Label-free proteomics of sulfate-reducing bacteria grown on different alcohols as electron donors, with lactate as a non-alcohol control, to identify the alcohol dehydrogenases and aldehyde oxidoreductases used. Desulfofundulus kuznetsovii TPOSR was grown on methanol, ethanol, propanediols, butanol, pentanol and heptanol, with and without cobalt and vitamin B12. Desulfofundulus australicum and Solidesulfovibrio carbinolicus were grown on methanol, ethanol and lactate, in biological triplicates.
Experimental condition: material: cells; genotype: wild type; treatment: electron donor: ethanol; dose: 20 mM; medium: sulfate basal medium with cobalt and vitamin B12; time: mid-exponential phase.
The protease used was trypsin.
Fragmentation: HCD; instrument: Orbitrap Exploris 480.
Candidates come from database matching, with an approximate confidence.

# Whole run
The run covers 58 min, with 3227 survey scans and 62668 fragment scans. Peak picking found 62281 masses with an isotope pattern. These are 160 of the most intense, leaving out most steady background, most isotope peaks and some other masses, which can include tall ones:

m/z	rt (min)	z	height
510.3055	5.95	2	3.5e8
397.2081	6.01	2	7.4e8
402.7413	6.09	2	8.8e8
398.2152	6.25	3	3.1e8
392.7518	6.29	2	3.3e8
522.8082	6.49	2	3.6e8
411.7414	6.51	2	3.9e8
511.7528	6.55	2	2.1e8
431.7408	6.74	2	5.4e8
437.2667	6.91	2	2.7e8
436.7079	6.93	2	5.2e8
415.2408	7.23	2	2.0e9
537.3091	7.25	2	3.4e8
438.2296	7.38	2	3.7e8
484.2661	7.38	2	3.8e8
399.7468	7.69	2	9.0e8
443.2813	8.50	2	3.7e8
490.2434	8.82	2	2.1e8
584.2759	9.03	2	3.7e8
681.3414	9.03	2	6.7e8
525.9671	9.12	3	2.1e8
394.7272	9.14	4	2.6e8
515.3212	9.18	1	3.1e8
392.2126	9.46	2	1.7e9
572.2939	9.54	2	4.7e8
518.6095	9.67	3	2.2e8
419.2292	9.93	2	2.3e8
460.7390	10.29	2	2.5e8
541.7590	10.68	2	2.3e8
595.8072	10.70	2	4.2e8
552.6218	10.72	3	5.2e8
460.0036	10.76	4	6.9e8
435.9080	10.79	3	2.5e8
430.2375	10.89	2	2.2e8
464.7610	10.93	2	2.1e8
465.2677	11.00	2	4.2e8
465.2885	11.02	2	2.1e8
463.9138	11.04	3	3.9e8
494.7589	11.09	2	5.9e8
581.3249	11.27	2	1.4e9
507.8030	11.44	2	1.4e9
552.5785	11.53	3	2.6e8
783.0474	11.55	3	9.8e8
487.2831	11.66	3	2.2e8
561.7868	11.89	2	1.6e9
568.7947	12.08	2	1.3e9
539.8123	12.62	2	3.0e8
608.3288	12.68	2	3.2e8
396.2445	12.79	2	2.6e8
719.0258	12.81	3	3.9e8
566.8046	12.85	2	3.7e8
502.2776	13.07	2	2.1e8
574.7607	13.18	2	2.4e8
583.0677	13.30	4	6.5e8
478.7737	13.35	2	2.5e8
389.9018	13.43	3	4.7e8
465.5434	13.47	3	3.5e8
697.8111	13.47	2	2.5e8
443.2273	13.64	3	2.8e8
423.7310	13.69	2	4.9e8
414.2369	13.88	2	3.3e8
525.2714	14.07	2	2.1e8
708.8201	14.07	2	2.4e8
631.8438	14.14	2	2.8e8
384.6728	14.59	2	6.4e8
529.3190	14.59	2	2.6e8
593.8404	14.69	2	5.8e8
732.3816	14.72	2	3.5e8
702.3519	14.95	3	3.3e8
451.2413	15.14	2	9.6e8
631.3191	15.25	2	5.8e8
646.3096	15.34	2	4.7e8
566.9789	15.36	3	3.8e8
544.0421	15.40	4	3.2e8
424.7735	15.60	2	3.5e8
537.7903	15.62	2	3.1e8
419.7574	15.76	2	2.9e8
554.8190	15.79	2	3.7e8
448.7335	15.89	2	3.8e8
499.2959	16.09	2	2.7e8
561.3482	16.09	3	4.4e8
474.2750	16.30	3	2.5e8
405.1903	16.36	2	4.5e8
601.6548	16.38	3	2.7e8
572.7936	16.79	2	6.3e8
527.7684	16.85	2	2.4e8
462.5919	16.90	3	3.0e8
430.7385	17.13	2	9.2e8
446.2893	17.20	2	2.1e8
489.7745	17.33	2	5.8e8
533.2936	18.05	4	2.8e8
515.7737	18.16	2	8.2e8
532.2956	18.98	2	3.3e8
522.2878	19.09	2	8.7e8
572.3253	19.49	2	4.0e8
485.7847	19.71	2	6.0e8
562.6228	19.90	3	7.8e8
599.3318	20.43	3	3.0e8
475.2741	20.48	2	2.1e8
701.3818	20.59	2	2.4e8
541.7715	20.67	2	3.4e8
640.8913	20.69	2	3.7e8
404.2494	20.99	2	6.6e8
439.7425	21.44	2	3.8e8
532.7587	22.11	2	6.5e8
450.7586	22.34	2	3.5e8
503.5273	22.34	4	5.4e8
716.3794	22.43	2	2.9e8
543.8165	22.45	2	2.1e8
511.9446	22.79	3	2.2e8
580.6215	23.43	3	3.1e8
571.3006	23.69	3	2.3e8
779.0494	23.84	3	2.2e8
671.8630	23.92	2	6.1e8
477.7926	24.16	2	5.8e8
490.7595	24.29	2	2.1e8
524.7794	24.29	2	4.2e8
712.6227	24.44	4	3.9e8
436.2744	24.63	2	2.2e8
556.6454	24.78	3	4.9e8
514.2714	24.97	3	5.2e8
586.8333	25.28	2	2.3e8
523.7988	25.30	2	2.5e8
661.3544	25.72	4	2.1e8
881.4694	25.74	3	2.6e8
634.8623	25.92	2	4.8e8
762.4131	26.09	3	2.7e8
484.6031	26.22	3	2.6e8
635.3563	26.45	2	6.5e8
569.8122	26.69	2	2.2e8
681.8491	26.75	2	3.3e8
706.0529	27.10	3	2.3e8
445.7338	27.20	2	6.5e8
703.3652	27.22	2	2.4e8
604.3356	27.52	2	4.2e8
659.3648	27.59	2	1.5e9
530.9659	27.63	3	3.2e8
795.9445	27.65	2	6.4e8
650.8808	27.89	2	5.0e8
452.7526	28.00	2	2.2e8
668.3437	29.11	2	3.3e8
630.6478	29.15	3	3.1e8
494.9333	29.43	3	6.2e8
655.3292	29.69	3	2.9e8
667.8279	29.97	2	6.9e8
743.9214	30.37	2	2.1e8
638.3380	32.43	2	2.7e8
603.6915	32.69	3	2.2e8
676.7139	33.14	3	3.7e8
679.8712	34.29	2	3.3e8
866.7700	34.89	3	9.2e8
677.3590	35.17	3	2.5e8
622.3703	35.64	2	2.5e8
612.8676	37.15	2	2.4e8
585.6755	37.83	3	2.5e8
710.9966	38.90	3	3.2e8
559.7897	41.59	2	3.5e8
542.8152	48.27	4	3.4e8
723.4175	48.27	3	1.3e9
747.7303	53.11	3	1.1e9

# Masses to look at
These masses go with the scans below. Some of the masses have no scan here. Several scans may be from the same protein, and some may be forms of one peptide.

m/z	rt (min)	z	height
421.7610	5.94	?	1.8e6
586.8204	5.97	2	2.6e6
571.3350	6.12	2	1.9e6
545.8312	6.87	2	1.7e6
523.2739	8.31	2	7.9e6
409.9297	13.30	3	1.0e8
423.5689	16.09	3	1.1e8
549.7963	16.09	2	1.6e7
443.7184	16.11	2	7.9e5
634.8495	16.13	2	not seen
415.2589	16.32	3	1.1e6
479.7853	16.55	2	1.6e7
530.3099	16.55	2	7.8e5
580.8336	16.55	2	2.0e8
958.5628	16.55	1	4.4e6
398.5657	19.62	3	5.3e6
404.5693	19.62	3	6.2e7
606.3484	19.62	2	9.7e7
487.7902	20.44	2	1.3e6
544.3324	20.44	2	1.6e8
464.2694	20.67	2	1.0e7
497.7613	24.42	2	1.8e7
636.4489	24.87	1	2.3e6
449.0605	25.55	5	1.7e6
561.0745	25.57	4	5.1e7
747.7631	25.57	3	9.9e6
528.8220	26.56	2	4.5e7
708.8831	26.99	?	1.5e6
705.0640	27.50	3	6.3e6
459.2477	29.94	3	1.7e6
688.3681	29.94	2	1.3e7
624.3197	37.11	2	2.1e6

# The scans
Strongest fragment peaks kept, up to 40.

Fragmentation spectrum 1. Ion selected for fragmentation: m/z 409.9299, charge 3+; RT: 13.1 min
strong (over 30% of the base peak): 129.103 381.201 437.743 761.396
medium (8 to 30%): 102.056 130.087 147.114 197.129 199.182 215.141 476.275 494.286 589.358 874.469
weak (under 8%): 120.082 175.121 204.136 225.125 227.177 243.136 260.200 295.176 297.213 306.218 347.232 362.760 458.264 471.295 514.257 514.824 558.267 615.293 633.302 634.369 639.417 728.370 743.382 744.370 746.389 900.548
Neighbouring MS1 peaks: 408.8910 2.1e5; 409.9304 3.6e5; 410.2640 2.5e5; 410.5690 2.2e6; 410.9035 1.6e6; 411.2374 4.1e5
Likeliest peptide: AKKPTLIESLK [0.99]
Source protein: Heterodisulfide reductase subunit E (C3Y92_17690, A0A4P6HNY6, Solidesulfovibrio carbinolicus)
Peaks accounted for: Imm-E = 102.056 | y1-H2O+ = 129.103 | y1-NH3+ = 130.087 | y1+ = 147.114 | y2+ = 260.200 | y3+ = 347.232 | y4-H2O+ = 458.264 | y4+ = 476.275 | y9++ = 514.824 | y5+ = 589.358 | b6+ = 639.417 | y8+ = 900.548

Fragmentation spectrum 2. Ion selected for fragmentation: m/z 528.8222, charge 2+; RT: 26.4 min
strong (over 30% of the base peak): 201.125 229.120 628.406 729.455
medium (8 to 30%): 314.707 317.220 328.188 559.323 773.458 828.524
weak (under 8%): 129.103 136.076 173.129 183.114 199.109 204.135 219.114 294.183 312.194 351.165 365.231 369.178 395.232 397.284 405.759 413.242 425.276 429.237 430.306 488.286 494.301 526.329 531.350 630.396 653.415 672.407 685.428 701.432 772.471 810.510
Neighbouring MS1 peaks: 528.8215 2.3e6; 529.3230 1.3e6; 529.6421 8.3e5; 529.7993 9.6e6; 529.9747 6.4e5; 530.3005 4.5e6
Likeliest peptide: DLVTPTIIGK [0.99]
Source protein: Heterodisulfide reductase subunit E (C3Y92_17690, A0A4P6HNY6, Solidesulfovibrio carbinolicus)
Peaks accounted for: y1-H2O+ = 129.103 | TP internal = 199.109 | a2+ = 201.125 | y2+ = 204.135 | b2+ = 229.120 | PTI-H2O internal = 294.183 | PTI internal = 312.194 | y6++ = 314.707 | y3+ = 317.220 | b3+ = 328.188 | y7++ = 365.231 | y8-H2O++ = 405.759 | TPTI internal = 413.242 | PTII internal = 425.276 | b4+ = 429.237 | y4+ = 430.306 | y5+ = 531.350 | y6+ = 628.406 | y7+ = 729.455 | y8-H2O+ = 810.510 | y8+ = 828.524
Likely interfering peptide: EGVTLAELAR [z=2] - y4+ = 488.286 | y5+ = 559.323 | y6+ = 672.407 | y7+ = 773.458

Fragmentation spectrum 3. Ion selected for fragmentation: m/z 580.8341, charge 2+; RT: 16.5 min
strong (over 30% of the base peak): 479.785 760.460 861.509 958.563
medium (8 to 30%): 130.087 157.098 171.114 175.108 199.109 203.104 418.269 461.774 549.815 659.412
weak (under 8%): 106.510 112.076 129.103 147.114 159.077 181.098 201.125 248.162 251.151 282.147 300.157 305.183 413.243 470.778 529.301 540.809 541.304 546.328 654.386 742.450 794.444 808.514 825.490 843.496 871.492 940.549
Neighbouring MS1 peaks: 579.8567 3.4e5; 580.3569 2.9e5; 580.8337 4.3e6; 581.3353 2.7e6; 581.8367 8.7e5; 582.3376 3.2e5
Likeliest peptide: TTPTTLQIGTK [0.99]
Source protein: Heterodisulfide reductase subunit E (C3Y92_17690, A0A4P6HNY6, Solidesulfovibrio carbinolicus)
Peaks accounted for: y1-H2O+ = 129.103 | y1-NH3+ = 130.087 | y1+ = 147.114 | GT internal = 159.077 | IG internal = 171.114 | a2+ = 175.108 | TP-H2O internal = 181.098 | TP internal = 199.109 | b2+ = 203.104 | y2+ = 248.162 | b3-H2O+ = 282.147 | b3+ = 300.157 | y3+ = 305.183 | PTTL internal = 413.243 | y4+ = 418.269 | y9-H2O++ = 470.778 | y9++ = 479.785 | y5-NH3+ = 529.301 | PTTLQ internal = 541.304 | y5+ = 546.328 | PTTLQI internal = 654.386 | y6+ = 659.412 | y7-H2O+ = 742.450 | y7+ = 760.460 | y8-H2O+ = 843.496 | y8+ = 861.509 | y9-H2O+ = 940.549 | y9+ = 958.563

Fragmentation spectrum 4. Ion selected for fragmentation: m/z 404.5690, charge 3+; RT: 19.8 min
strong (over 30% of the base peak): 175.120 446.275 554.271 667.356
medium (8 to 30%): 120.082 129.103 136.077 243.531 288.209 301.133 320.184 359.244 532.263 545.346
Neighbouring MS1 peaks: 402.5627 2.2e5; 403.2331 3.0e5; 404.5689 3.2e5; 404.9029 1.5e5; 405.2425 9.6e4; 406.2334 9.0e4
Likeliest peptide: GARPGDLVSAIR [0.90]
Source protein: Heterodisulfide reductase subunit E (C3Y92_17690, A0A4P6HNY6, Solidesulfovibrio carbinolicus)
Peaks accounted for: y1+ = 175.120 | y3+ = 359.244 | y4+ = 446.275 | y5+ = 545.346 | b6+ = 554.271 | b7+ = 667.356

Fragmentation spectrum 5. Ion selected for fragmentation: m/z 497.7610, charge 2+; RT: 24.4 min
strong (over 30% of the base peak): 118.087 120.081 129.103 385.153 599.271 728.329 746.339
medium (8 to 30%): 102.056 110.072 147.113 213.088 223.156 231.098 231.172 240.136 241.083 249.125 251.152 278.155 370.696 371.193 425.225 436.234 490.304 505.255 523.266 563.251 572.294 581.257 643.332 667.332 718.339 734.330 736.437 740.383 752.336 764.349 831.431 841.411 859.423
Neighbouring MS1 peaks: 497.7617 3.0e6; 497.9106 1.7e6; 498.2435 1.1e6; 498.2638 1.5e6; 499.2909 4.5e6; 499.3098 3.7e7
Likeliest peptide: EEEKTFLV [0.90]
Source protein: Heterodisulfide reductase subunit E (C3Y92_17690, A0A4P6HNY6, Solidesulfovibrio carbinolicus)
Peaks accounted for: a1+ = 102.056 | y1+ = 118.087 | Imm-F = 120.081 | a2+ = 231.098 | y2+ = 231.172 | b2-H2O+ = 241.083 | TF internal = 249.125 | KTFL internal = 490.304 | b5-H2O+ = 599.271 | y6+ = 736.437 | b6-H2O+ = 746.339 | b6+ = 764.349 | b7-H2O+ = 859.423
Likely interfering peptide: HLAGGSDGGPAFFMK [z=3] - y1+ = 147.113 | b2+ = 251.152 | y2+ = 278.155 | y3+ = 425.225 | b6+ = 523.266 | y4+ = 572.294 | y6+ = 740.383 | b9+ = 752.336

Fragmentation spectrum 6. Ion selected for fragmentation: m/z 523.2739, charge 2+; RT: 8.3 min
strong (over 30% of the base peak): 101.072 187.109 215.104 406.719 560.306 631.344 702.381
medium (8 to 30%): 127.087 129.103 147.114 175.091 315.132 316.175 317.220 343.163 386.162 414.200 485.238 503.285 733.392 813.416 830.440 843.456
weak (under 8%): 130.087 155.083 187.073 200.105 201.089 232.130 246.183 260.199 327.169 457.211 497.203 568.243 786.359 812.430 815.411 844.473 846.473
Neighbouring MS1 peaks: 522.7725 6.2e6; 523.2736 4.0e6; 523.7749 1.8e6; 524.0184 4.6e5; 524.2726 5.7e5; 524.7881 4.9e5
Likeliest peptide: DVQAAGGEAVK via the M+1 peak [0.99]
Source protein: Heterodisulfide reductase subunit E (C3Y92_17690, A0A4P6HNY6, Solidesulfovibrio carbinolicus)
Peaks accounted for: Imm-Q = 101.072 | y1-H2O+ = 129.103 | y1-NH3+ = 130.087 | y1+ = 147.114 | GE internal = 187.073 | a2+ = 187.109 | QA internal = 200.105 | EA internal = 201.089 | b2+ = 215.104 | y2+ = 246.183 | AGGE internal = 315.132 | y7++ = 316.175 | y3+ = 317.220 | b3+ = 343.163 | y9-H2O++ = 406.719 | b4+ = 414.200 | b5+ = 485.238 | y5+ = 503.285 | y6+ = 560.306 | y7+ = 631.344 | y8+ = 702.381 | y9-H2O+ = 812.430 | y9-NH3+ = 813.416 | y9+ = 830.440

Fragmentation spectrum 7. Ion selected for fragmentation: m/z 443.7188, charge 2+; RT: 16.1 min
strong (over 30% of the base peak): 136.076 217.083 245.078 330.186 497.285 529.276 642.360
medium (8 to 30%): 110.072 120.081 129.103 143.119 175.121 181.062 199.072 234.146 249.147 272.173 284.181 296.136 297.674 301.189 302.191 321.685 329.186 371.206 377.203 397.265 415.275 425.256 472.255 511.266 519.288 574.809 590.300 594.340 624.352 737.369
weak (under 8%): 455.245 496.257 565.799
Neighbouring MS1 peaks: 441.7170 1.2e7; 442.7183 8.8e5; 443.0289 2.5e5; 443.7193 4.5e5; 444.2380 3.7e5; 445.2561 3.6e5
Likeliest peptide: DEIGTHSK [0.99]
Source protein: Heterodisulfide reductase subunit E (C3Y92_17690, A0A4P6HNY6, Solidesulfovibrio carbinolicus)
Peaks accounted for: Imm-H = 110.072 | y1-H2O+ = 129.103 | a2+ = 217.083 | y2+ = 234.146 | b2+ = 245.078 | GTH internal = 296.136 | y6++ = 321.685 | y3+ = 371.206 | y7-H2O++ = 377.203 | y4+ = 472.255 | y5-H2O+ = 511.266 | y5+ = 529.276 | y6-H2O+ = 624.352 | y6+ = 642.360

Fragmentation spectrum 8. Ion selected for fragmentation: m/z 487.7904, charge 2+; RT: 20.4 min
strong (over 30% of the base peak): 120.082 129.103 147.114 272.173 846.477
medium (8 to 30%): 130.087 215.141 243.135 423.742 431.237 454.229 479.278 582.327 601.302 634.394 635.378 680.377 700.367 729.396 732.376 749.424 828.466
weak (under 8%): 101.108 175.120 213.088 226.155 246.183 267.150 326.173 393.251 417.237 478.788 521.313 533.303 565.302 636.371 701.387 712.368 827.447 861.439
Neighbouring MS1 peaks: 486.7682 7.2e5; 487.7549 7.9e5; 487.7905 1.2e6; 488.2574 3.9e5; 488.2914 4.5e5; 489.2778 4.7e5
Likeliest peptide: KPDLQFVK [0.99]
Source protein: Heterodisulfide reductase subunit E (C3Y92_17690, A0A4P6HNY6, Solidesulfovibrio carbinolicus)
Peaks accounted for: a1+ = 101.108 | Imm-F = 120.082 | y1-H2O+ = 129.103 | y1-NH3+ = 130.087 | y1+ = 147.114 | PD internal = 213.088 | b2+ = 226.155 | y2+ = 246.183 | PDL internal = 326.173 | y3+ = 393.251 | y7++ = 423.742 | PDLQ internal = 454.229 | p-H2O++ = 478.788 | p-NH3++ = 479.278 | y4+ = 521.313 | b5-NH3+ = 565.302 | b5+ = 582.327 | PDLQF internal = 601.302 | y5+ = 634.394 | PDLQFV internal = 700.367 | b6-NH3+ = 712.368 | b6+ = 729.396 | y6+ = 749.424 | b7+ = 828.466 | y7+ = 846.477

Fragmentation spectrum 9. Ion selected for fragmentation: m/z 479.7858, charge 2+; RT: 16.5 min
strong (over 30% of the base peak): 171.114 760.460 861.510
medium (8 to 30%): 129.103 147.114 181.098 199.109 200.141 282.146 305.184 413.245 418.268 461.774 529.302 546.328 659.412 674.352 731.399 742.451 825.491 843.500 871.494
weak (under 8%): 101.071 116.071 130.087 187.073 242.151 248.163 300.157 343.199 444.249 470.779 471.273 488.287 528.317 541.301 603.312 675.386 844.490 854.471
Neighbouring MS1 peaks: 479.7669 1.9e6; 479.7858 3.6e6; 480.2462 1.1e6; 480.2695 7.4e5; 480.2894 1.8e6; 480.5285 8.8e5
Against scan 3, the neutral mass is about 202.10 Da lighter. The two peak together, so the shorter may have broken off the longer in the ion source. Recurring here: scan 3's y1+, y2+, y3+, y4+, y5+, y6+, y7+ and y8+.
Likeliest peptide: PTTLQIGTK [0.99]
Source protein: Heterodisulfide reductase subunit E (C3Y92_17690, A0A4P6HNY6, Solidesulfovibrio carbinolicus)
Peaks accounted for: Imm-Q = 101.071 | y1-H2O+ = 129.103 | y1-NH3+ = 130.087 | y1+ = 147.114 | a2+ = 171.114 | b2-H2O+ = 181.098 | b2+ = 199.109 | LQ internal = 242.151 | y2+ = 248.163 | b3-H2O+ = 282.146 | b3+ = 300.157 | y3+ = 305.184 | TLQ internal = 343.199 | b4+ = 413.245 | y4+ = 418.268 | TTLQ internal = 444.249 | p-H2O++ = 470.779 | p-NH3++ = 471.273 | y5-H2O+ = 528.317 | y5-NH3+ = 529.302 | b5+ = 541.301 | y5+ = 546.328 | y6+ = 659.412 | y7-H2O+ = 742.451 | y7+ = 760.460 | y8-H2O+ = 843.500 | y8-NH3+ = 844.490 | y8+ = 861.510

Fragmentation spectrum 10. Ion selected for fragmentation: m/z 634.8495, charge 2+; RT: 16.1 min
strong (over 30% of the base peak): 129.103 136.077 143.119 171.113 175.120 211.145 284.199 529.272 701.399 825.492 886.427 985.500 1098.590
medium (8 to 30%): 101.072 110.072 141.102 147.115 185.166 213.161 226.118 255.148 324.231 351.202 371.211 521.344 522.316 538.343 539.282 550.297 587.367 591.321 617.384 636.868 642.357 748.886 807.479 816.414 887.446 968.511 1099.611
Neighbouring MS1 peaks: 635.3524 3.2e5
Likeliest peptide: AVIVDEIGTHSK [0.99]
Source protein: Heterodisulfide reductase subunit E (C3Y92_17690, A0A4P6HNY6, Solidesulfovibrio carbinolicus)
Peaks accounted for: Imm-H = 110.072 | y1-H2O+ = 129.103 | a2+ = 143.119 | y1+ = 147.115 | b2+ = 171.113 | b3+ = 284.199 | y5+ = 529.272 | y6+ = 642.357 | y8+ = 886.427 | y9+ = 985.500 | y10+ = 1098.590

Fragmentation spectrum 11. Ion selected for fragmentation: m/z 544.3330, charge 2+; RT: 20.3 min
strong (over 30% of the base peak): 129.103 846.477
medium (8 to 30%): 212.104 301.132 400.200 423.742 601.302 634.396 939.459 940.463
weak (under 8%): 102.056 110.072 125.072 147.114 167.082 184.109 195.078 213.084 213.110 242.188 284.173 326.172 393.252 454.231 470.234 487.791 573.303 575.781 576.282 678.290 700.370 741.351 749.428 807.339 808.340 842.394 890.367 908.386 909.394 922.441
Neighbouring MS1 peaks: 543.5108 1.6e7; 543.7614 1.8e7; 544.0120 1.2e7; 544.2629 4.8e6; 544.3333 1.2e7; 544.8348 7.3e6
Against scan 8, the neutral mass is about 113.09 Da heavier. The two peak together, so the shorter may have broken off the longer in the ion source. Recurring here: scan 8's y1+, y3+, y5+, y6+, y7+ and y7++.
Likeliest peptide: IKPDLQFVK [0.99]
Source protein: Heterodisulfide reductase subunit E (C3Y92_17690, A0A4P6HNY6, Solidesulfovibrio carbinolicus)
Peaks accounted for: y1-H2O+ = 129.103 | y1+ = 147.114 | b2+ = 242.188 | PDL internal = 326.172 | y3+ = 393.252 | y7++ = 423.742 | PDLQ internal = 454.231 | y8++ = 487.791 | PDLQF internal = 601.302 | y5+ = 634.396 | PDLQFV internal = 700.370 | y6+ = 749.428 | y7+ = 846.477
Likely interfering peptide: YHVYDETIPNPTDENVHK [z=4] - y2+ = 284.173 | b2+ = 301.132 | b3+ = 400.200 | b5+ = 678.290 | b6+ = 807.339 | b7+ = 908.386 | y8+ = 939.459

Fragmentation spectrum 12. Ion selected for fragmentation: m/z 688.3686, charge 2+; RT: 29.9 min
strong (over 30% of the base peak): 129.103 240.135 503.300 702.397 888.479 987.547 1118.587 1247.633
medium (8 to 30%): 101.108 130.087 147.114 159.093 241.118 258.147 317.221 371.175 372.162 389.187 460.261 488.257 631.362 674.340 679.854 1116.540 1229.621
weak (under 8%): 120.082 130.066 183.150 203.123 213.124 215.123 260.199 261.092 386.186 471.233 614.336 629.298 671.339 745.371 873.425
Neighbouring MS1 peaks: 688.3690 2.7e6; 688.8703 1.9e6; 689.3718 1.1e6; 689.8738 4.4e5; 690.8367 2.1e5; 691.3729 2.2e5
Likeliest peptide: KEMVWAQWGLK [0.99]
Source protein: Heterodisulfide reductase subunit E (C3Y92_17690, A0A4P6HNY6, Solidesulfovibrio carbinolicus)
Peaks accounted for: a1+ = 101.108 | y1-H2O+ = 129.103 | y1-NH3+ = 130.087 | y1+ = 147.114 | Imm-W = 159.093 | b2-H2O+ = 240.135 | b2-NH3+ = 241.118 | b2+ = 258.147 | y2+ = 260.199 | EM internal = 261.092 | y3+ = 317.221 | b3-H2O+ = 371.175 | b3-NH3+ = 372.162 | WAQ internal = 386.186 | b3+ = 389.187 | a4+ = 460.261 | b4-NH3+ = 471.233 | b4+ = 488.257 | y4+ = 503.300 | y5-NH3+ = 614.336 | y5+ = 631.362 | b5+ = 674.340 | p-NH3++ = 679.854 | y6+ = 702.397 | b6+ = 745.371 | y7+ = 888.479 | y8+ = 987.547 | b9+ = 1116.540 | y9+ = 1118.587 | b10+ = 1229.621 | y10+ = 1247.633

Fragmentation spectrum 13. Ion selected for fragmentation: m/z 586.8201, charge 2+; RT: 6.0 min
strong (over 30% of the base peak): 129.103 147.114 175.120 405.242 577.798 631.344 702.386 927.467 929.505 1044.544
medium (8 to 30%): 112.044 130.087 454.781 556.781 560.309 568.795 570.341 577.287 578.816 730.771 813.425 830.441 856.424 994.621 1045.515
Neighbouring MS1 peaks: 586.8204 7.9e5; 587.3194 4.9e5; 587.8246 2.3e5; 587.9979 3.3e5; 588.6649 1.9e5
Likeliest peptide: KDVQAAGGEAVK [0.99]
Source protein: Heterodisulfide reductase subunit E (C3Y92_17690, A0A4P6HNY6, Solidesulfovibrio carbinolicus)
Peaks accounted for: y1-H2O+ = 129.103 | y1-NH3+ = 130.087 | y1+ = 147.114 | y6+ = 560.309 | y7+ = 631.344 | y8+ = 702.386 | y9-NH3+ = 813.425 | y9+ = 830.441 | b9+ = 856.424 | b10+ = 927.467 | y10+ = 929.505 | y11+ = 1044.544

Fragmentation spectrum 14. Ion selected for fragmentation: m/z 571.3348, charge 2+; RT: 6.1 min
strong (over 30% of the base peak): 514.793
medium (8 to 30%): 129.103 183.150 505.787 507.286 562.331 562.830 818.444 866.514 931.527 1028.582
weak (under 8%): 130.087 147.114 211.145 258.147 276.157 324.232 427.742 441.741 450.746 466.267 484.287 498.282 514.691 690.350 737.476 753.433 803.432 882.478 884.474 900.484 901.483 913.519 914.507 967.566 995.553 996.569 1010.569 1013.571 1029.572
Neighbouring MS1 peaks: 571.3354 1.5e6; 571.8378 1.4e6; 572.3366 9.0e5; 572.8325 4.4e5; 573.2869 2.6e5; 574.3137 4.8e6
Likeliest peptide: LPLKREEEK [0.99]
Source protein: Heterodisulfide reductase subunit E (C3Y92_17690, A0A4P6HNY6, Solidesulfovibrio carbinolicus)
Peaks accounted for: y1-H2O+ = 129.103 | y1-NH3+ = 130.087 | y1+ = 147.114 | a2+ = 183.150 | b2+ = 211.145 | y2-H2O+ = 258.147 | y2+ = 276.157 | b3+ = 324.232 | y7++ = 466.267 | b8++ = 498.282 | y8-H2O++ = 505.787 | y8++ = 514.793 | p-H2O++ = 562.331 | p-H2O++ isotope = 562.830 | y5+ = 690.350 | b6+ = 737.476 | PLKREE internal = 753.433 | y6+ = 818.444 | b7+ = 866.514 | y7-H2O+ = 913.519 | y7-NH3+ = 914.507 | y7+ = 931.527 | a8+ = 967.566 | b8+ = 995.553 | y8-H2O+ = 1010.569 | y8+ = 1028.582

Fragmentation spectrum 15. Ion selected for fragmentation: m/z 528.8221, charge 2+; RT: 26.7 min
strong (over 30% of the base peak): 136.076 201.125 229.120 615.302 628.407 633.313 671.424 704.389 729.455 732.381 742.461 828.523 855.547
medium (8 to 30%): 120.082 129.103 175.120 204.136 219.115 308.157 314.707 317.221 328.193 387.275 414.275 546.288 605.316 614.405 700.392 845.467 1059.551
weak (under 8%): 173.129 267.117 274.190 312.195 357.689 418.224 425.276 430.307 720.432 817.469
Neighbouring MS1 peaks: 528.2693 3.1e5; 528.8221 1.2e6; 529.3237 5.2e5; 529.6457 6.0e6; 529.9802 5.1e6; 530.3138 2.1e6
Same precursor as scan 2 and at about the same time. The peaks in common include that scan's b3+, y2+, y3+, y4+, y6+, y6++, y7+ and y8+.
Likeliest peptide: DLVTPTIIGK [0.99]
Source protein: Heterodisulfide reductase subunit E (C3Y92_17690, A0A4P6HNY6, Solidesulfovibrio carbinolicus)
Peaks accounted for: y1-H2O+ = 129.103 | a2+ = 201.125 | y2+ = 204.136 | b2+ = 229.120 | PTI internal = 312.195 | y6++ = 314.707 | y3+ = 317.221 | b3+ = 328.193 | PTII internal = 425.276 | y4+ = 430.307 | y6+ = 628.407 | y7+ = 729.455 | y8+ = 828.523
Likely interfering peptide: RFGGQSVLAGNILVR [z=3] - y1+ = 175.120 | y2+ = 274.190 | y3+ = 387.275 | b4+ = 418.224 | y5+ = 614.405 | b6+ = 633.313 | y6+ = 671.424 | b7+ = 732.381 | y7+ = 742.461 | b8+ = 845.467 | y8+ = 855.547

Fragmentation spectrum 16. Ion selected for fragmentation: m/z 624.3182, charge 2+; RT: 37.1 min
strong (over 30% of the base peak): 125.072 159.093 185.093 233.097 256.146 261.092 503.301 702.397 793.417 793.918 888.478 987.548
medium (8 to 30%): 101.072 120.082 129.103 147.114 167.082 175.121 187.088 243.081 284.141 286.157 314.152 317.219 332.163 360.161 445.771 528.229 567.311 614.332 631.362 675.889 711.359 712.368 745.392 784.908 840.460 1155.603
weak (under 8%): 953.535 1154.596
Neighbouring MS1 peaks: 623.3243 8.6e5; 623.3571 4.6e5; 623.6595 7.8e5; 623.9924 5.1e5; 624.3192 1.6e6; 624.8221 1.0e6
Compared with scan 12, this peptide measures about 128.10 Da lighter. The peaks in common include that scan's y1+, y3+, y4+, y5+, y6+, y7+ and y8+. Shifted by that mass: that scan's b3+ to 261.092 (b2+ here), b4+ to 360.161 (b3+ here).
Likeliest peptide: EMVWAQWGLK [0.99]
Source protein: Heterodisulfide reductase subunit E (C3Y92_17690, A0A4P6HNY6, Solidesulfovibrio carbinolicus)
Peaks accounted for: Imm-Q = 101.072 | y1-H2O+ = 129.103 | y1+ = 147.114 | Imm-W = 159.093 | a2+ = 233.097 | b2-H2O+ = 243.081 | b2+ = 261.092 | VW internal = 286.157 | y3+ = 317.219 | a3+ = 332.163 | b3+ = 360.161 | y4+ = 503.301 | b4-H2O+ = 528.229 | y5-NH3+ = 614.332 | y5+ = 631.362 | y6+ = 702.397 | y7+ = 888.478 | y8+ = 987.548

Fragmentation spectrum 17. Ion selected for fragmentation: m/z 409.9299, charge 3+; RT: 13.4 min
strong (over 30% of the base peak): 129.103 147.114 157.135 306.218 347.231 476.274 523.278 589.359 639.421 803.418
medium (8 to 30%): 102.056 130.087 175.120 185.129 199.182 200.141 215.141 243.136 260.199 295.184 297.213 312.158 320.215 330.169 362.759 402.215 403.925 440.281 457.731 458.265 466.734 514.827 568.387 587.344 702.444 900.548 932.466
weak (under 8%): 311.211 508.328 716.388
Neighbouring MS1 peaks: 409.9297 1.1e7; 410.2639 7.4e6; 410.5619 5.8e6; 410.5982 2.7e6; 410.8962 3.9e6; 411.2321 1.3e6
Same precursor as scan 1 and at about the same time. Shared peaks include scan 1's b6+, y1+, y2+, y3+, y4+, y5+, y8+ and y9++.
Likeliest peptide: AKKPTLIESLK [0.99]
Source protein: Heterodisulfide reductase subunit E (C3Y92_17690, A0A4P6HNY6, Solidesulfovibrio carbinolicus)
Peaks accounted for: Imm-E = 102.056 | y1-H2O+ = 129.103 | y1-NH3+ = 130.087 | y1+ = 147.114 | b2+ = 200.141 | TL internal = 215.141 | IE internal = 243.136 | y2+ = 260.199 | y5++ = 295.184 | b3-NH3+ = 311.211 | IES-H2O internal = 312.158 | b6++ = 320.215 | IES internal = 330.169 | y3+ = 347.231 | p-H2O+++ = 403.925 | y4-H2O+ = 458.265 | y4+ = 476.274 | b5-H2O+ = 508.328 | y9++ = 514.827 | y5+ = 589.359 | b6+ = 639.421 | y6+ = 702.444 | y8+ = 900.548

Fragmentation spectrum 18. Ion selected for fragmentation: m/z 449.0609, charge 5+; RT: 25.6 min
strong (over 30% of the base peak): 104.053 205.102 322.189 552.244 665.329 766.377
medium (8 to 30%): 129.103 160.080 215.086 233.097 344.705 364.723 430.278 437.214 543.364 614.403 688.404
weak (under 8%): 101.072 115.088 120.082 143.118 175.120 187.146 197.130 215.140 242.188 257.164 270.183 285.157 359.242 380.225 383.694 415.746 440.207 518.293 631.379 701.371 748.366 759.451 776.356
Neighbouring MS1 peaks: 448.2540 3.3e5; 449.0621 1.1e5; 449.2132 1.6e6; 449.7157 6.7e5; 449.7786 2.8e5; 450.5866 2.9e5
Likeliest peptide: IKPDLQFVKDVQAAGGEAVKK [0.90]
Source protein: Heterodisulfide reductase subunit E (C3Y92_17690, A0A4P6HNY6, Solidesulfovibrio carbinolicus)
Peaks accounted for: Imm-Q = 101.072 | Imm-F = 120.082 | y1-H2O+ = 129.103 | b2+ = 242.188 | y7++ = 344.705 | y8++ = 380.225 | y9++ = 415.746 | y6+ = 631.379 | y7+ = 688.404 | y8+ = 759.451
Likely interfering peptide: GGGLALAALR [z=2] - y1+ = 175.120 | b4+ = 285.157 | y3+ = 359.242 | y4+ = 430.278 | y5+ = 543.364 | y6+ = 614.403

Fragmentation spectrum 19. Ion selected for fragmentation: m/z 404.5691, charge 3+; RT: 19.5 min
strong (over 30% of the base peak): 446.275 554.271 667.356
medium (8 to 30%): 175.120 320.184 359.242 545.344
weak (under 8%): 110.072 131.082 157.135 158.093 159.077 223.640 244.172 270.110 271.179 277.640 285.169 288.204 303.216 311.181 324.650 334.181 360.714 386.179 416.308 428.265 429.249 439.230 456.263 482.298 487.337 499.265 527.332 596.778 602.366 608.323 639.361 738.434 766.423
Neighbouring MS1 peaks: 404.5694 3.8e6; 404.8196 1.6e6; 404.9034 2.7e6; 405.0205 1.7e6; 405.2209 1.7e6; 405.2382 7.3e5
The same precursor as scan 4 and at about the same time. Shared peaks include scan 4's b6+, b7+, y1+, y3+, y4+ and y5+.
Likeliest peptide: GARPGDLVSAIR [0.99]
Source protein: Heterodisulfide reductase subunit E (C3Y92_17690, A0A4P6HNY6, Solidesulfovibrio carbinolicus)
Peaks accounted for: SA-CO internal = 131.082 | y1-NH3+ = 158.093 | SA internal = 159.077 | y1+ = 175.120 | y4++ = 223.640 | PGD internal = 270.110 | y2-NH3+ = 271.179 | b6++ = 277.640 | b3+ = 285.169 | y2+ = 288.204 | b7++ = 334.181 | y3+ = 359.242 | y4-H2O+ = 428.265 | y4-NH3+ = 429.249 | y4+ = 446.275 | y5-H2O+ = 527.332 | y5+ = 545.344 | b6+ = 554.271 | a7+ = 639.361 | b7+ = 667.356 | a8+ = 738.434 | b8+ = 766.423

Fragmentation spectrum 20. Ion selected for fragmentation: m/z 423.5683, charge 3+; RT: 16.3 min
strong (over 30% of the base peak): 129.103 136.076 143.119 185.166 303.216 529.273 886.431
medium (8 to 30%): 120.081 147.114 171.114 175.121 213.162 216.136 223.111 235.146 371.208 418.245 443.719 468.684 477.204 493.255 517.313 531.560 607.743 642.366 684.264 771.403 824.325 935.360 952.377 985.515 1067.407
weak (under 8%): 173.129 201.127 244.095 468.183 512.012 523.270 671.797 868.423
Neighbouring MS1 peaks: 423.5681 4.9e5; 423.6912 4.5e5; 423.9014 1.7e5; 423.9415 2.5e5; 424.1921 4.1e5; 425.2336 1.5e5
Same neutral mass as scan 10, at another charge and at about the same time. Recurring here: scan 10's b2+, y1+, y5+, y6+, y8+ and y9+.
Likeliest peptide: AVIVDEIGTHSK [0.99]
Source protein: Heterodisulfide reductase subunit E (C3Y92_17690, A0A4P6HNY6, Solidesulfovibrio carbinolicus)
Peaks accounted for: y1-H2O+ = 129.103 | a2+ = 143.119 | y1+ = 147.114 | b2+ = 171.114 | y2-H2O+ = 216.136 | y3+ = 371.208 | y8++ = 443.719 | y9++ = 493.255 | y5+ = 529.273 | y6+ = 642.366 | y7+ = 771.403 | y8-H2O+ = 868.423 | y8+ = 886.431 | y9+ = 985.515

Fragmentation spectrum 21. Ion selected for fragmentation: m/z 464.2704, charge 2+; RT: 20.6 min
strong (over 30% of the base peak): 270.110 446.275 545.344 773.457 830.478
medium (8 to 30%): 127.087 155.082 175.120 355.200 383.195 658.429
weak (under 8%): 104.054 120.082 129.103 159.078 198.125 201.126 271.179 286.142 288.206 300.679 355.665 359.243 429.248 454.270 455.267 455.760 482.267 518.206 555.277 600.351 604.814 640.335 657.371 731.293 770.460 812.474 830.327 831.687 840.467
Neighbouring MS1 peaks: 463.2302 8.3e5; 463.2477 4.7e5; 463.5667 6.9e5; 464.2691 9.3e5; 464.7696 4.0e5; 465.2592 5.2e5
Compared with scan 4, the neutral mass is about 284.16 Da lighter. The peaks in common include scan 4's y1+, y3+, y4+ and y5+. Shifted by that mass: that scan's b6+ to 270.110 (b3+ here), b7+ to 383.195 (b4+ here).
Likeliest peptide: PGDLVSAIR [0.99]
Source protein: Heterodisulfide reductase subunit E (C3Y92_17690, A0A4P6HNY6, Solidesulfovibrio carbinolicus)
Peaks accounted for: a2+ = 127.087 | b2+ = 155.082 | SA internal = 159.078 | y1+ = 175.120 | b3+ = 270.110 | y2-NH3+ = 271.179 | GDL internal = 286.142 | y2+ = 288.206 | a4+ = 355.200 | y3+ = 359.243 | b4+ = 383.195 | y4-NH3+ = 429.248 | y4+ = 446.275 | a5+ = 454.270 | p-H2O++ = 455.267 | p-NH3++ = 455.760 | b5+ = 482.267 | y5+ = 545.344 | b7+ = 640.335 | y6+ = 658.429 | y7+ = 773.457 | y8-H2O+ = 812.474 | y8+ = 830.478

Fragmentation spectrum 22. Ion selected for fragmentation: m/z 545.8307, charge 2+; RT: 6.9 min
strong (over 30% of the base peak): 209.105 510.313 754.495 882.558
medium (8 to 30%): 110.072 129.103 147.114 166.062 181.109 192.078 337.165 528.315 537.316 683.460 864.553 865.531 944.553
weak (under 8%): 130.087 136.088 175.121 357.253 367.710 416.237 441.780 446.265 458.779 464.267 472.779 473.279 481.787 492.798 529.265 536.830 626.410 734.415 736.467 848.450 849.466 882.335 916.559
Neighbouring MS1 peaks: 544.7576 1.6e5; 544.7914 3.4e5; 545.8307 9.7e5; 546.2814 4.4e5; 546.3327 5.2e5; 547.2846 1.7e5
Likeliest peptide: AHQAGRLPLK [0.99]
Source protein: Heterodisulfide reductase subunit E (C3Y92_17690, A0A4P6HNY6, Solidesulfovibrio carbinolicus)
Peaks accounted for: Imm-H = 110.072 | y1-H2O+ = 129.103 | y1-NH3+ = 130.087 | y1+ = 147.114 | a2+ = 181.109 | b2+ = 209.105 | b3+ = 337.165 | y3+ = 357.253 | b7++ = 367.710 | b8++ = 416.237 | y8++ = 441.780 | b9-NH3++ = 464.267 | b9++ = 472.779 | b9++ isotope = 473.279 | y9++ = 510.313 | p-H2O++ = 536.830 | p-NH3++ = 537.316 | y6+ = 683.460 | b7+ = 734.415 | y7+ = 754.495 | y8-NH3+ = 865.531 | y8+ = 882.558 | a9+ = 916.559 | b9+ = 944.553

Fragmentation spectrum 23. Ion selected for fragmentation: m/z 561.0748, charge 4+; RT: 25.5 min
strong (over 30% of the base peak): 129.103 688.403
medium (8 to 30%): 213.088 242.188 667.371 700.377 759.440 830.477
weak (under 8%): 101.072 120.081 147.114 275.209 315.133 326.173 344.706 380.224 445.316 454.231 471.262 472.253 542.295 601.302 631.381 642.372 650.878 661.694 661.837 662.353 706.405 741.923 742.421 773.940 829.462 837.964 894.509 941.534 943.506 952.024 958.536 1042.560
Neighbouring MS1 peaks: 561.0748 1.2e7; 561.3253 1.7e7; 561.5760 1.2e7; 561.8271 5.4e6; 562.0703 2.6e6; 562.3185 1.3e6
The same neutral mass as scan 18, at another charge and at about the same time. Recurring here: scan 18's b2+, y6+, y7+, y7++, y8+ and y8++.
Likeliest peptide: IKPDLQFVKDVQAAGGEAVKK [0.99]
Source protein: Heterodisulfide reductase subunit E (C3Y92_17690, A0A4P6HNY6, Solidesulfovibrio carbinolicus)
Peaks accounted for: Imm-Q = 101.072 | Imm-F = 120.081 | y1-H2O+ = 129.103 | y1+ = 147.114 | PD internal = 213.088 | b2+ = 242.188 | y2+ = 275.209 | AGGE internal = 315.133 | PDL internal = 326.173 | y7++ = 344.706 | y8++ = 380.224 | y4+ = 445.316 | PDLQ internal = 454.231 | y10-NH3++ = 471.262 | PDLQF internal = 601.302 | y6+ = 631.381 | b11++ = 642.372 | y19+++ = 667.371 | y7+ = 688.403 | b12++ = 706.405 | b13++ = 741.923 | y8-NH3+ = 742.421 | y8+ = 759.440 | y15++ = 773.940 | y16-NH3++ = 829.462 | y9+ = 830.477 | y16++ = 837.964 | y17++ = 894.509 | y18-NH3++ = 943.506 | y18++ = 952.024 | y10+ = 958.536

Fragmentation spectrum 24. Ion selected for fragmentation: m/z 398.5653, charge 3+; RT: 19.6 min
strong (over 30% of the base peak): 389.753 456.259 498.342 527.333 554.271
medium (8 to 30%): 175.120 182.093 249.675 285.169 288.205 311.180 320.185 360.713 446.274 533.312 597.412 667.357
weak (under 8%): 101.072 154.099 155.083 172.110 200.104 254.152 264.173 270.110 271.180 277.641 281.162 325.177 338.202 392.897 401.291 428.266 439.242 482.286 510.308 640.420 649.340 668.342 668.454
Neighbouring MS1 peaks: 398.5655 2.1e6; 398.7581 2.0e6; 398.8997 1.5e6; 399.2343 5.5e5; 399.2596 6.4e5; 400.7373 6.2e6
Relative to scan 4, this peptide measures about 18.01 Da lighter. Shared peaks include scan 4's b6+, b7+ and y1+. Moved by the same mass: that scan's y4+ to 428.266, y5+ to 527.333.
Likeliest peptide: GARPGDLVS(-h2o)AIR [0.60]
Source protein: Heterodisulfide reductase subunit E (C3Y92_17690, A0A4P6HNY6, Solidesulfovibrio carbinolicus), if the peptide is right
Peaks accounted for: a2+ = 101.072 | PG internal = 155.083 | y1+ = 175.120 | S(-h2o)AI internal = 254.152 | y5++ = 264.173 | PGD internal = 270.110 | y2-NH3+ = 271.180 | b6++ = 277.641 | b3+ = 285.169 | y2+ = 288.205 | b7-H2O++ = 325.177 | p-NH3+++ = 392.897 | y4+ = 428.266 | b5+ = 439.242 | y5-NH3+ = 510.308 | y5+ = 527.333 | y10++ = 533.312 | b6+ = 554.271 | y6+ = 640.420 | b7-H2O+ = 649.340 | b7+ = 667.357

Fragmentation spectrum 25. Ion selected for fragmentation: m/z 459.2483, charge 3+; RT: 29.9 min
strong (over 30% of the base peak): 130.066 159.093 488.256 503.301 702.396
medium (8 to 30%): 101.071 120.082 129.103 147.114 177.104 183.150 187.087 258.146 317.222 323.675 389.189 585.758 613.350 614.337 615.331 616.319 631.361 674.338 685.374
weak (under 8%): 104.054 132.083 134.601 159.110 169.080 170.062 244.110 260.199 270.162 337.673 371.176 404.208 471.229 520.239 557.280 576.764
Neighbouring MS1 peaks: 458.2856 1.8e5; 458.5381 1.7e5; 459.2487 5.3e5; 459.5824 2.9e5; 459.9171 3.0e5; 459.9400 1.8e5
The same neutral mass as scan 12, at another charge and at about the same time. Shared peaks include scan 12's b4+, b5+, y1+, y2+, y3+, y4+, y5+ and y6+.
Likeliest peptide: KEMVWAQWGLK [0.99]
Source protein: Heterodisulfide reductase subunit E (C3Y92_17690, A0A4P6HNY6, Solidesulfovibrio carbinolicus)
Peaks accounted for: Imm-Q = 101.071 | Imm-M = 104.054 | y1-H2O+ = 129.103 | y1+ = 147.114 | Imm-W = 159.093 | WG internal = 244.110 | b2+ = 258.146 | y2+ = 260.199 | y3+ = 317.222 | b5++ = 337.673 | b3-H2O+ = 371.176 | b3+ = 389.189 | b4-NH3+ = 471.229 | b4+ = 488.256 | y4+ = 503.301 | y5-NH3+ = 614.337 | y5+ = 631.361 | b5+ = 674.338 | y6-NH3+ = 685.374 | y6+ = 702.396

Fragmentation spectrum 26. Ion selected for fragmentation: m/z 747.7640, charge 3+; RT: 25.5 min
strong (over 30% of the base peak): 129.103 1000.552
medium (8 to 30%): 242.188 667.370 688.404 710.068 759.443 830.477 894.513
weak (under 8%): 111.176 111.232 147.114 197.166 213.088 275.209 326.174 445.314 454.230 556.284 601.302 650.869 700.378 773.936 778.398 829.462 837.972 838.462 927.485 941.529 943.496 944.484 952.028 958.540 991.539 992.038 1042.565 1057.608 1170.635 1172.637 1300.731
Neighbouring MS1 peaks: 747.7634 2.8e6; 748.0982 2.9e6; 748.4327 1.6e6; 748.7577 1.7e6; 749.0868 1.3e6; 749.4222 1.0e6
Same neutral mass as scan 23, at another charge and at about the same time. Recurring here: that scan's y8+, y9+, y10+, y15++, y16++, y17++, y18++ and y19+++.
Likeliest peptide: IKPDLQFVKDVQAAGGEAVKK [0.99]
Source protein: Heterodisulfide reductase subunit E (C3Y92_17690, A0A4P6HNY6, Solidesulfovibrio carbinolicus)
Peaks accounted for: y1-H2O+ = 129.103 | y1+ = 147.114 | PD internal = 213.088 | b2+ = 242.188 | y2+ = 275.209 | PDL internal = 326.174 | y4+ = 445.314 | PDLQ internal = 454.230 | PDLQF internal = 601.302 | y13++ = 650.869 | y19+++ = 667.370 | y7+ = 688.404 | y20+++ = 710.068 | y8+ = 759.443 | y15++ = 773.936 | y16-NH3++ = 829.462 | y9+ = 830.477 | y16++ = 837.972 | y17++ = 894.513 | y18++ = 952.028 | y10+ = 958.540 | y19-H2O++ = 991.539 | y19-NH3++ = 992.038 | y19++ = 1000.552 | y11+ = 1057.608 | y12+ = 1172.637 | y13+ = 1300.731

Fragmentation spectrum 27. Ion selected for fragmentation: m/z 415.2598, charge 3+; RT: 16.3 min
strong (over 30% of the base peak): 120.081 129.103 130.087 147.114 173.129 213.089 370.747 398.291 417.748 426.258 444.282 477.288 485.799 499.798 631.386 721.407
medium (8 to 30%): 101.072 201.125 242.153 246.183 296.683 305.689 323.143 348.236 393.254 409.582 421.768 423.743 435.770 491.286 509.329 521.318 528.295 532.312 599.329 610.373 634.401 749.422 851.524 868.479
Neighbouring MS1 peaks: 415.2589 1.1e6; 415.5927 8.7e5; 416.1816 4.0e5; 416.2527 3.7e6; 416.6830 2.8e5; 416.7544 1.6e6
Against scan 11, this peptide measures about 156.11 Da heavier. Recurring here: that scan's y1+, y3+, y5+, y6+ and y7++. Shifted by that mass: that scan's b2+ to 398.291 (b3+ here).
Likeliest peptide: RIKPDLQFVK [0.99]
Source protein: Heterodisulfide reductase subunit E (C3Y92_17690, A0A4P6HNY6, Solidesulfovibrio carbinolicus)
Peaks accounted for: Imm-Q = 101.072 | Imm-F = 120.081 | y1-H2O+ = 129.103 | y1-NH3+ = 130.087 | y1+ = 147.114 | PD internal = 213.089 | LQ internal = 242.153 | y2+ = 246.183 | b5-H2O++ = 296.683 | b5++ = 305.689 | y3+ = 393.254 | b3+ = 398.291 | p-NH3+++ = 409.582 | b7-NH3++ = 417.748 | y7++ = 423.743 | b7++ = 426.258 | b8-NH3++ = 491.286 | b8++ = 499.798 | y4+ = 521.318 | b5+ = 610.373 | y5+ = 634.401 | y6+ = 749.422 | b7+ = 851.524

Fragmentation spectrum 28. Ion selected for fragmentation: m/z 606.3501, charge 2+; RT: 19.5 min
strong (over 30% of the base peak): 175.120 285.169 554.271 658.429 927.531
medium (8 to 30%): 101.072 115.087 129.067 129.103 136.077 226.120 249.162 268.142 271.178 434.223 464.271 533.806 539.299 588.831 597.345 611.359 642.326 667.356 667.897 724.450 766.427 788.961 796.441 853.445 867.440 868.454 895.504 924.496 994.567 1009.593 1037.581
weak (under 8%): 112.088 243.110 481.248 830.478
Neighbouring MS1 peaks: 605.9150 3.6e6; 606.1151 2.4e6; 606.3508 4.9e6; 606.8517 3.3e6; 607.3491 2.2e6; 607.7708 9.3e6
Same neutral mass as scan 19, at another charge and at about the same time. The peaks in common include scan 19's b3+, b6+, b7+, b8+ and y1+.
Likeliest peptide: GARPGDLVSAIR [0.99]
Source protein: Heterodisulfide reductase subunit E (C3Y92_17690, A0A4P6HNY6, Solidesulfovibrio carbinolicus)
Peaks accounted for: a2+ = 101.072 | Imm-R-NH3 = 112.088 | b2+ = 129.067 | y1+ = 175.120 | b3-NH3+ = 268.142 | y2-NH3+ = 271.178 | b3+ = 285.169 | y9++ = 464.271 | y10-NH3++ = 533.806 | b6+ = 554.271 | p-H2O++ = 597.345 | y6+ = 658.429 | b7+ = 667.356 | b8+ = 766.427 | y8+ = 830.478 | b10+ = 924.496 | y9+ = 927.531 | b11+ = 1037.581

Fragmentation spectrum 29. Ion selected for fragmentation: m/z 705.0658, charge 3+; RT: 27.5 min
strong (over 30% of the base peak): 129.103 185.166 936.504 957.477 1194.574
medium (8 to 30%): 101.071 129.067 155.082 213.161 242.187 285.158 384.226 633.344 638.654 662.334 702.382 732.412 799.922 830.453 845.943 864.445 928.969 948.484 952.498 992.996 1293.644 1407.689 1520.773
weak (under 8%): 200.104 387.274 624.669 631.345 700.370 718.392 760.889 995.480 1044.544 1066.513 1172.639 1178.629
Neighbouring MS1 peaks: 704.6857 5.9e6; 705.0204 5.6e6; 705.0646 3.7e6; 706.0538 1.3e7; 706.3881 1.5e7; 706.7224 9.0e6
Compared with scan 23, the neutral mass is about 128.09 Da lighter. Shared peaks include that scan's b2+. Shifted by that mass, divided by the ion's charge: scan 23's y8+ to 631.345 (y7+ here), y9+ to 702.382 (y8+ here), y10+ to 830.453 (y9+ here), y19+++ to 624.669 (y18+++ here).
Likeliest peptide: IKPDLQFVKDVQAAGGEAVK [0.90]
Source protein: Heterodisulfide reductase subunit E (C3Y92_17690, A0A4P6HNY6, Solidesulfovibrio carbinolicus)
Peaks accounted for: Imm-Q = 101.071 | y1-H2O+ = 129.103 | b2+ = 242.187 | y18+++ = 624.669 | y7+ = 631.345 | y8+ = 702.382 | y9+ = 830.453 | y18++ = 936.504 | y11+ = 1044.544 | y12+ = 1172.639
Likely interfering peptide: IVGGVAVINVGAATETEMKEK [z=3] - b2+ = 213.161 | y8+ = 995.480 | y9+ = 1066.513 | y11+ = 1194.574 | y12+ = 1293.644 | y13+ = 1407.689 | y14+ = 1520.773

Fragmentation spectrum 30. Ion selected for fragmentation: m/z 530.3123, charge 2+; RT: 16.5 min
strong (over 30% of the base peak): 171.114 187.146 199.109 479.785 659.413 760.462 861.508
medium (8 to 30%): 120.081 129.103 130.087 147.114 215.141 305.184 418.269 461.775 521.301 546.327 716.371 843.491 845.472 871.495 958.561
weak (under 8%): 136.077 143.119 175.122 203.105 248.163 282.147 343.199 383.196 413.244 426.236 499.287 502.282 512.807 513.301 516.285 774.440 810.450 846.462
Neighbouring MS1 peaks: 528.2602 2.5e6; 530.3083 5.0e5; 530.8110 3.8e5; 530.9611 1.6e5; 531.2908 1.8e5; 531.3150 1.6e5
Compared with scan 3, the neutral mass is about 101.04 Da lighter. The two peak together, so the shorter may have broken off the longer in the ion source. The peaks in common include that scan's y3+, y4+, y5+, y6+, y7+, y8+, y9+ and y9++. Moved by the same mass: that scan's b3+ to 199.109 (b2+ here).
Likeliest peptide: TPTTLQIGTK [0.99]
Source protein: Heterodisulfide reductase subunit E (C3Y92_17690, A0A4P6HNY6, Solidesulfovibrio carbinolicus)
Peaks accounted for: y1-H2O+ = 129.103 | y1-NH3+ = 130.087 | y1+ = 147.114 | a2+ = 171.114 | TL-CO internal = 187.146 | b2+ = 199.109 | TT internal = 203.105 | TL internal = 215.141 | y2+ = 248.163 | b3-H2O+ = 282.147 | y3+ = 305.184 | TLQ internal = 343.199 | b4-H2O+ = 383.196 | PTTL internal = 413.244 | y4+ = 418.269 | y9++ = 479.785 | p-H2O++ = 521.301 | y5+ = 546.327 | y6+ = 659.413 | y7+ = 760.462 | y8-H2O+ = 843.491 | y8+ = 861.508 | y9+ = 958.561

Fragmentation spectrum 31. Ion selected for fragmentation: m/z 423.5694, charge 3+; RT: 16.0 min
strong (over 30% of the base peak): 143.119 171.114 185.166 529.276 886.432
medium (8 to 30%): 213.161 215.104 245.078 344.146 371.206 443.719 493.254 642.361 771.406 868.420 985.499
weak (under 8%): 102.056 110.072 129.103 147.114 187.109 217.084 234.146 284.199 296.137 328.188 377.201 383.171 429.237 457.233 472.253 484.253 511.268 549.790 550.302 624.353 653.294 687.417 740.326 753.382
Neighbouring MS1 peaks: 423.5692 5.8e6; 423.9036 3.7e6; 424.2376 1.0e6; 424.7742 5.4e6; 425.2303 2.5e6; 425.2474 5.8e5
The same neutral mass as scan 10, in a different charge state and at about the same time. The peaks in common include that scan's b2+, b3+, y1+, y5+, y6+, y8+ and y9+.
Likeliest peptide: AVIVDEIGTHSK [0.99]
Source protein: Heterodisulfide reductase subunit E (C3Y92_17690, A0A4P6HNY6, Solidesulfovibrio carbinolicus)
Peaks accounted for: Imm-E = 102.056 | Imm-H = 110.072 | y1-H2O+ = 129.103 | a2+ = 143.119 | y1+ = 147.114 | b2+ = 171.114 | VI-CO internal = 185.166 | VD-CO internal = 187.109 | VI internal = 213.161 | VD internal = 215.104 | DE-CO internal = 217.084 | y2+ = 234.146 | DE internal = 245.078 | b3+ = 284.199 | GTH internal = 296.137 | IVD internal = 328.188 | VDE internal = 344.146 | y3+ = 371.206 | y7-H2O++ = 377.201 | GTHS internal = 383.171 | y8++ = 443.719 | IVDE internal = 457.233 | y4+ = 472.253 | y9-H2O++ = 484.253 | y9++ = 493.254 | y5-H2O+ = 511.268 | y5+ = 529.276 | y6-H2O+ = 624.353 | y6+ = 642.361 | y7+ = 771.406 | y8-H2O+ = 868.420 | y8+ = 886.432 | y9+ = 985.499

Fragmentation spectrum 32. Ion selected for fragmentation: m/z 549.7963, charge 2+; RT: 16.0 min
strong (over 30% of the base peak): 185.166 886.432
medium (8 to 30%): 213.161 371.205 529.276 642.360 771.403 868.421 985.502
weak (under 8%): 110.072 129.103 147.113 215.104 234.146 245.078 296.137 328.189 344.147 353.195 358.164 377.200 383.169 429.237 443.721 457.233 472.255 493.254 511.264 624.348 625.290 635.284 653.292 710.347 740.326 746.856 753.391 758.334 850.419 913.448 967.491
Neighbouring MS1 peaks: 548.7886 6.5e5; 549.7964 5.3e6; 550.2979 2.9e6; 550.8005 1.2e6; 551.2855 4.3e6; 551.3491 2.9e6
Compared with scan 20, this peptide measures about 170.11 Da lighter. The two peak together, so the shorter may have broken off the longer in the ion source. Shared peaks include that scan's y3+, y5+, y6+, y7+, y8+, y8++, y9+ and y9++.
Likeliest peptide: IVDEIGTHSK [0.99]
Source protein: Heterodisulfide reductase subunit E (C3Y92_17690, A0A4P6HNY6, Solidesulfovibrio carbinolicus)
Peaks accounted for: Imm-H = 110.072 | y1-H2O+ = 129.103 | y1+ = 147.113 | a2+ = 185.166 | b2+ = 213.161 | VD internal = 215.104 | y2+ = 234.146 | DE internal = 245.078 | GTH internal = 296.137 | b3+ = 328.189 | VDE internal = 344.147 | y3-H2O+ = 353.195 | DEI internal = 358.164 | y3+ = 371.205 | y7-H2O++ = 377.200 | GTHS internal = 383.169 | a4+ = 429.237 | y8++ = 443.721 | b4+ = 457.233 | y4+ = 472.255 | y9++ = 493.254 | y5-H2O+ = 511.264 | y5+ = 529.276 | y6-H2O+ = 624.348 | y6+ = 642.360 | y7-H2O+ = 753.391 | y7+ = 771.403 | y8-H2O+ = 868.421 | y8+ = 886.432 | y9-H2O+ = 967.491 | y9+ = 985.502

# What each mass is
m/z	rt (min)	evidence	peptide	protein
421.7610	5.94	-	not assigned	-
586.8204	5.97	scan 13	KDVQAAGGEAVK	Heterodisulfide reductase subunit E (A0A4P6HNY6)
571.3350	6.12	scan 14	LPLKREEEK	Heterodisulfide reductase subunit E (A0A4P6HNY6)
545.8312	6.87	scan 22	AHQAGRLPLK	Heterodisulfide reductase subunit E (A0A4P6HNY6)
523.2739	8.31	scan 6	DVQAAGGEAVK via the M+1 peak	Heterodisulfide reductase subunit E (A0A4P6HNY6)
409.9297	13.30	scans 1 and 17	AKKPTLIESLK	Heterodisulfide reductase subunit E (A0A4P6HNY6)
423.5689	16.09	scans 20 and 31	AVIVDEIGTHSK	Heterodisulfide reductase subunit E (A0A4P6HNY6)
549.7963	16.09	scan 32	IVDEIGTHSK	Heterodisulfide reductase subunit E (A0A4P6HNY6)
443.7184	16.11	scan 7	DEIGTHSK	Heterodisulfide reductase subunit E (A0A4P6HNY6)
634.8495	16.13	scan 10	AVIVDEIGTHSK	Heterodisulfide reductase subunit E (A0A4P6HNY6)
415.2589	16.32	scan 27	RIKPDLQFVK	Heterodisulfide reductase subunit E (A0A4P6HNY6)
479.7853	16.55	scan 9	PTTLQIGTK	Heterodisulfide reductase subunit E (A0A4P6HNY6)
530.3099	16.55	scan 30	TPTTLQIGTK	Heterodisulfide reductase subunit E (A0A4P6HNY6)
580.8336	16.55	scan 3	TTPTTLQIGTK	Heterodisulfide reductase subunit E (A0A4P6HNY6)
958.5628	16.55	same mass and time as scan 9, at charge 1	PTTLQIGTK	Heterodisulfide reductase subunit E (A0A4P6HNY6)
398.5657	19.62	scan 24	GARPGDLVS(-h2o)AIR (uncertain)	Heterodisulfide reductase subunit E (A0A4P6HNY6), if the peptide is right
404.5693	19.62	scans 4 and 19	GARPGDLVSAIR	Heterodisulfide reductase subunit E (A0A4P6HNY6)
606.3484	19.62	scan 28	GARPGDLVSAIR	Heterodisulfide reductase subunit E (A0A4P6HNY6)
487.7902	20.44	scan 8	KPDLQFVK	Heterodisulfide reductase subunit E (A0A4P6HNY6)
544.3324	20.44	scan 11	IKPDLQFVK	Heterodisulfide reductase subunit E (A0A4P6HNY6)
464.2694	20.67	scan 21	PGDLVSAIR	Heterodisulfide reductase subunit E (A0A4P6HNY6)
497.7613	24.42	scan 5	EEEKTFLV	Heterodisulfide reductase subunit E (A0A4P6HNY6)
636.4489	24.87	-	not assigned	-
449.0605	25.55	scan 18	IKPDLQFVKDVQAAGGEAVKK	Heterodisulfide reductase subunit E (A0A4P6HNY6)
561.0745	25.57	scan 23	IKPDLQFVKDVQAAGGEAVKK	Heterodisulfide reductase subunit E (A0A4P6HNY6)
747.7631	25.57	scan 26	IKPDLQFVKDVQAAGGEAVKK	Heterodisulfide reductase subunit E (A0A4P6HNY6)
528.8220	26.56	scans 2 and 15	DLVTPTIIGK	Heterodisulfide reductase subunit E (A0A4P6HNY6)
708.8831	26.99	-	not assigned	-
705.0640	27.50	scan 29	IKPDLQFVKDVQAAGGEAVK	Heterodisulfide reductase subunit E (A0A4P6HNY6)
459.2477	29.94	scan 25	KEMVWAQWGLK	Heterodisulfide reductase subunit E (A0A4P6HNY6)
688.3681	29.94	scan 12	KEMVWAQWGLK	Heterodisulfide reductase subunit E (A0A4P6HNY6)
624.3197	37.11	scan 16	EMVWAQWGLK	Heterodisulfide reductase subunit E (A0A4P6HNY6)

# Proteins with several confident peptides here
- Scans 1, 2, 3, 4, 5, 6, 7, 8, 9, 10, 11, 12, 13, 14, 15, 16, 17, 18, 19, 20, 21, 22, 23, 25, 26, 27, 28, 29, 30, 31 and 32: 22 peptides of Heterodisulfide reductase subunit E (C3Y92_17690, A0A4P6HNY6, Solidesulfovibrio carbinolicus). These scans cover residues 6-27, 50-60, 85-96, 102-111, 188-221 and 381-399 of its 399 residues. Scan 24 may belong here too.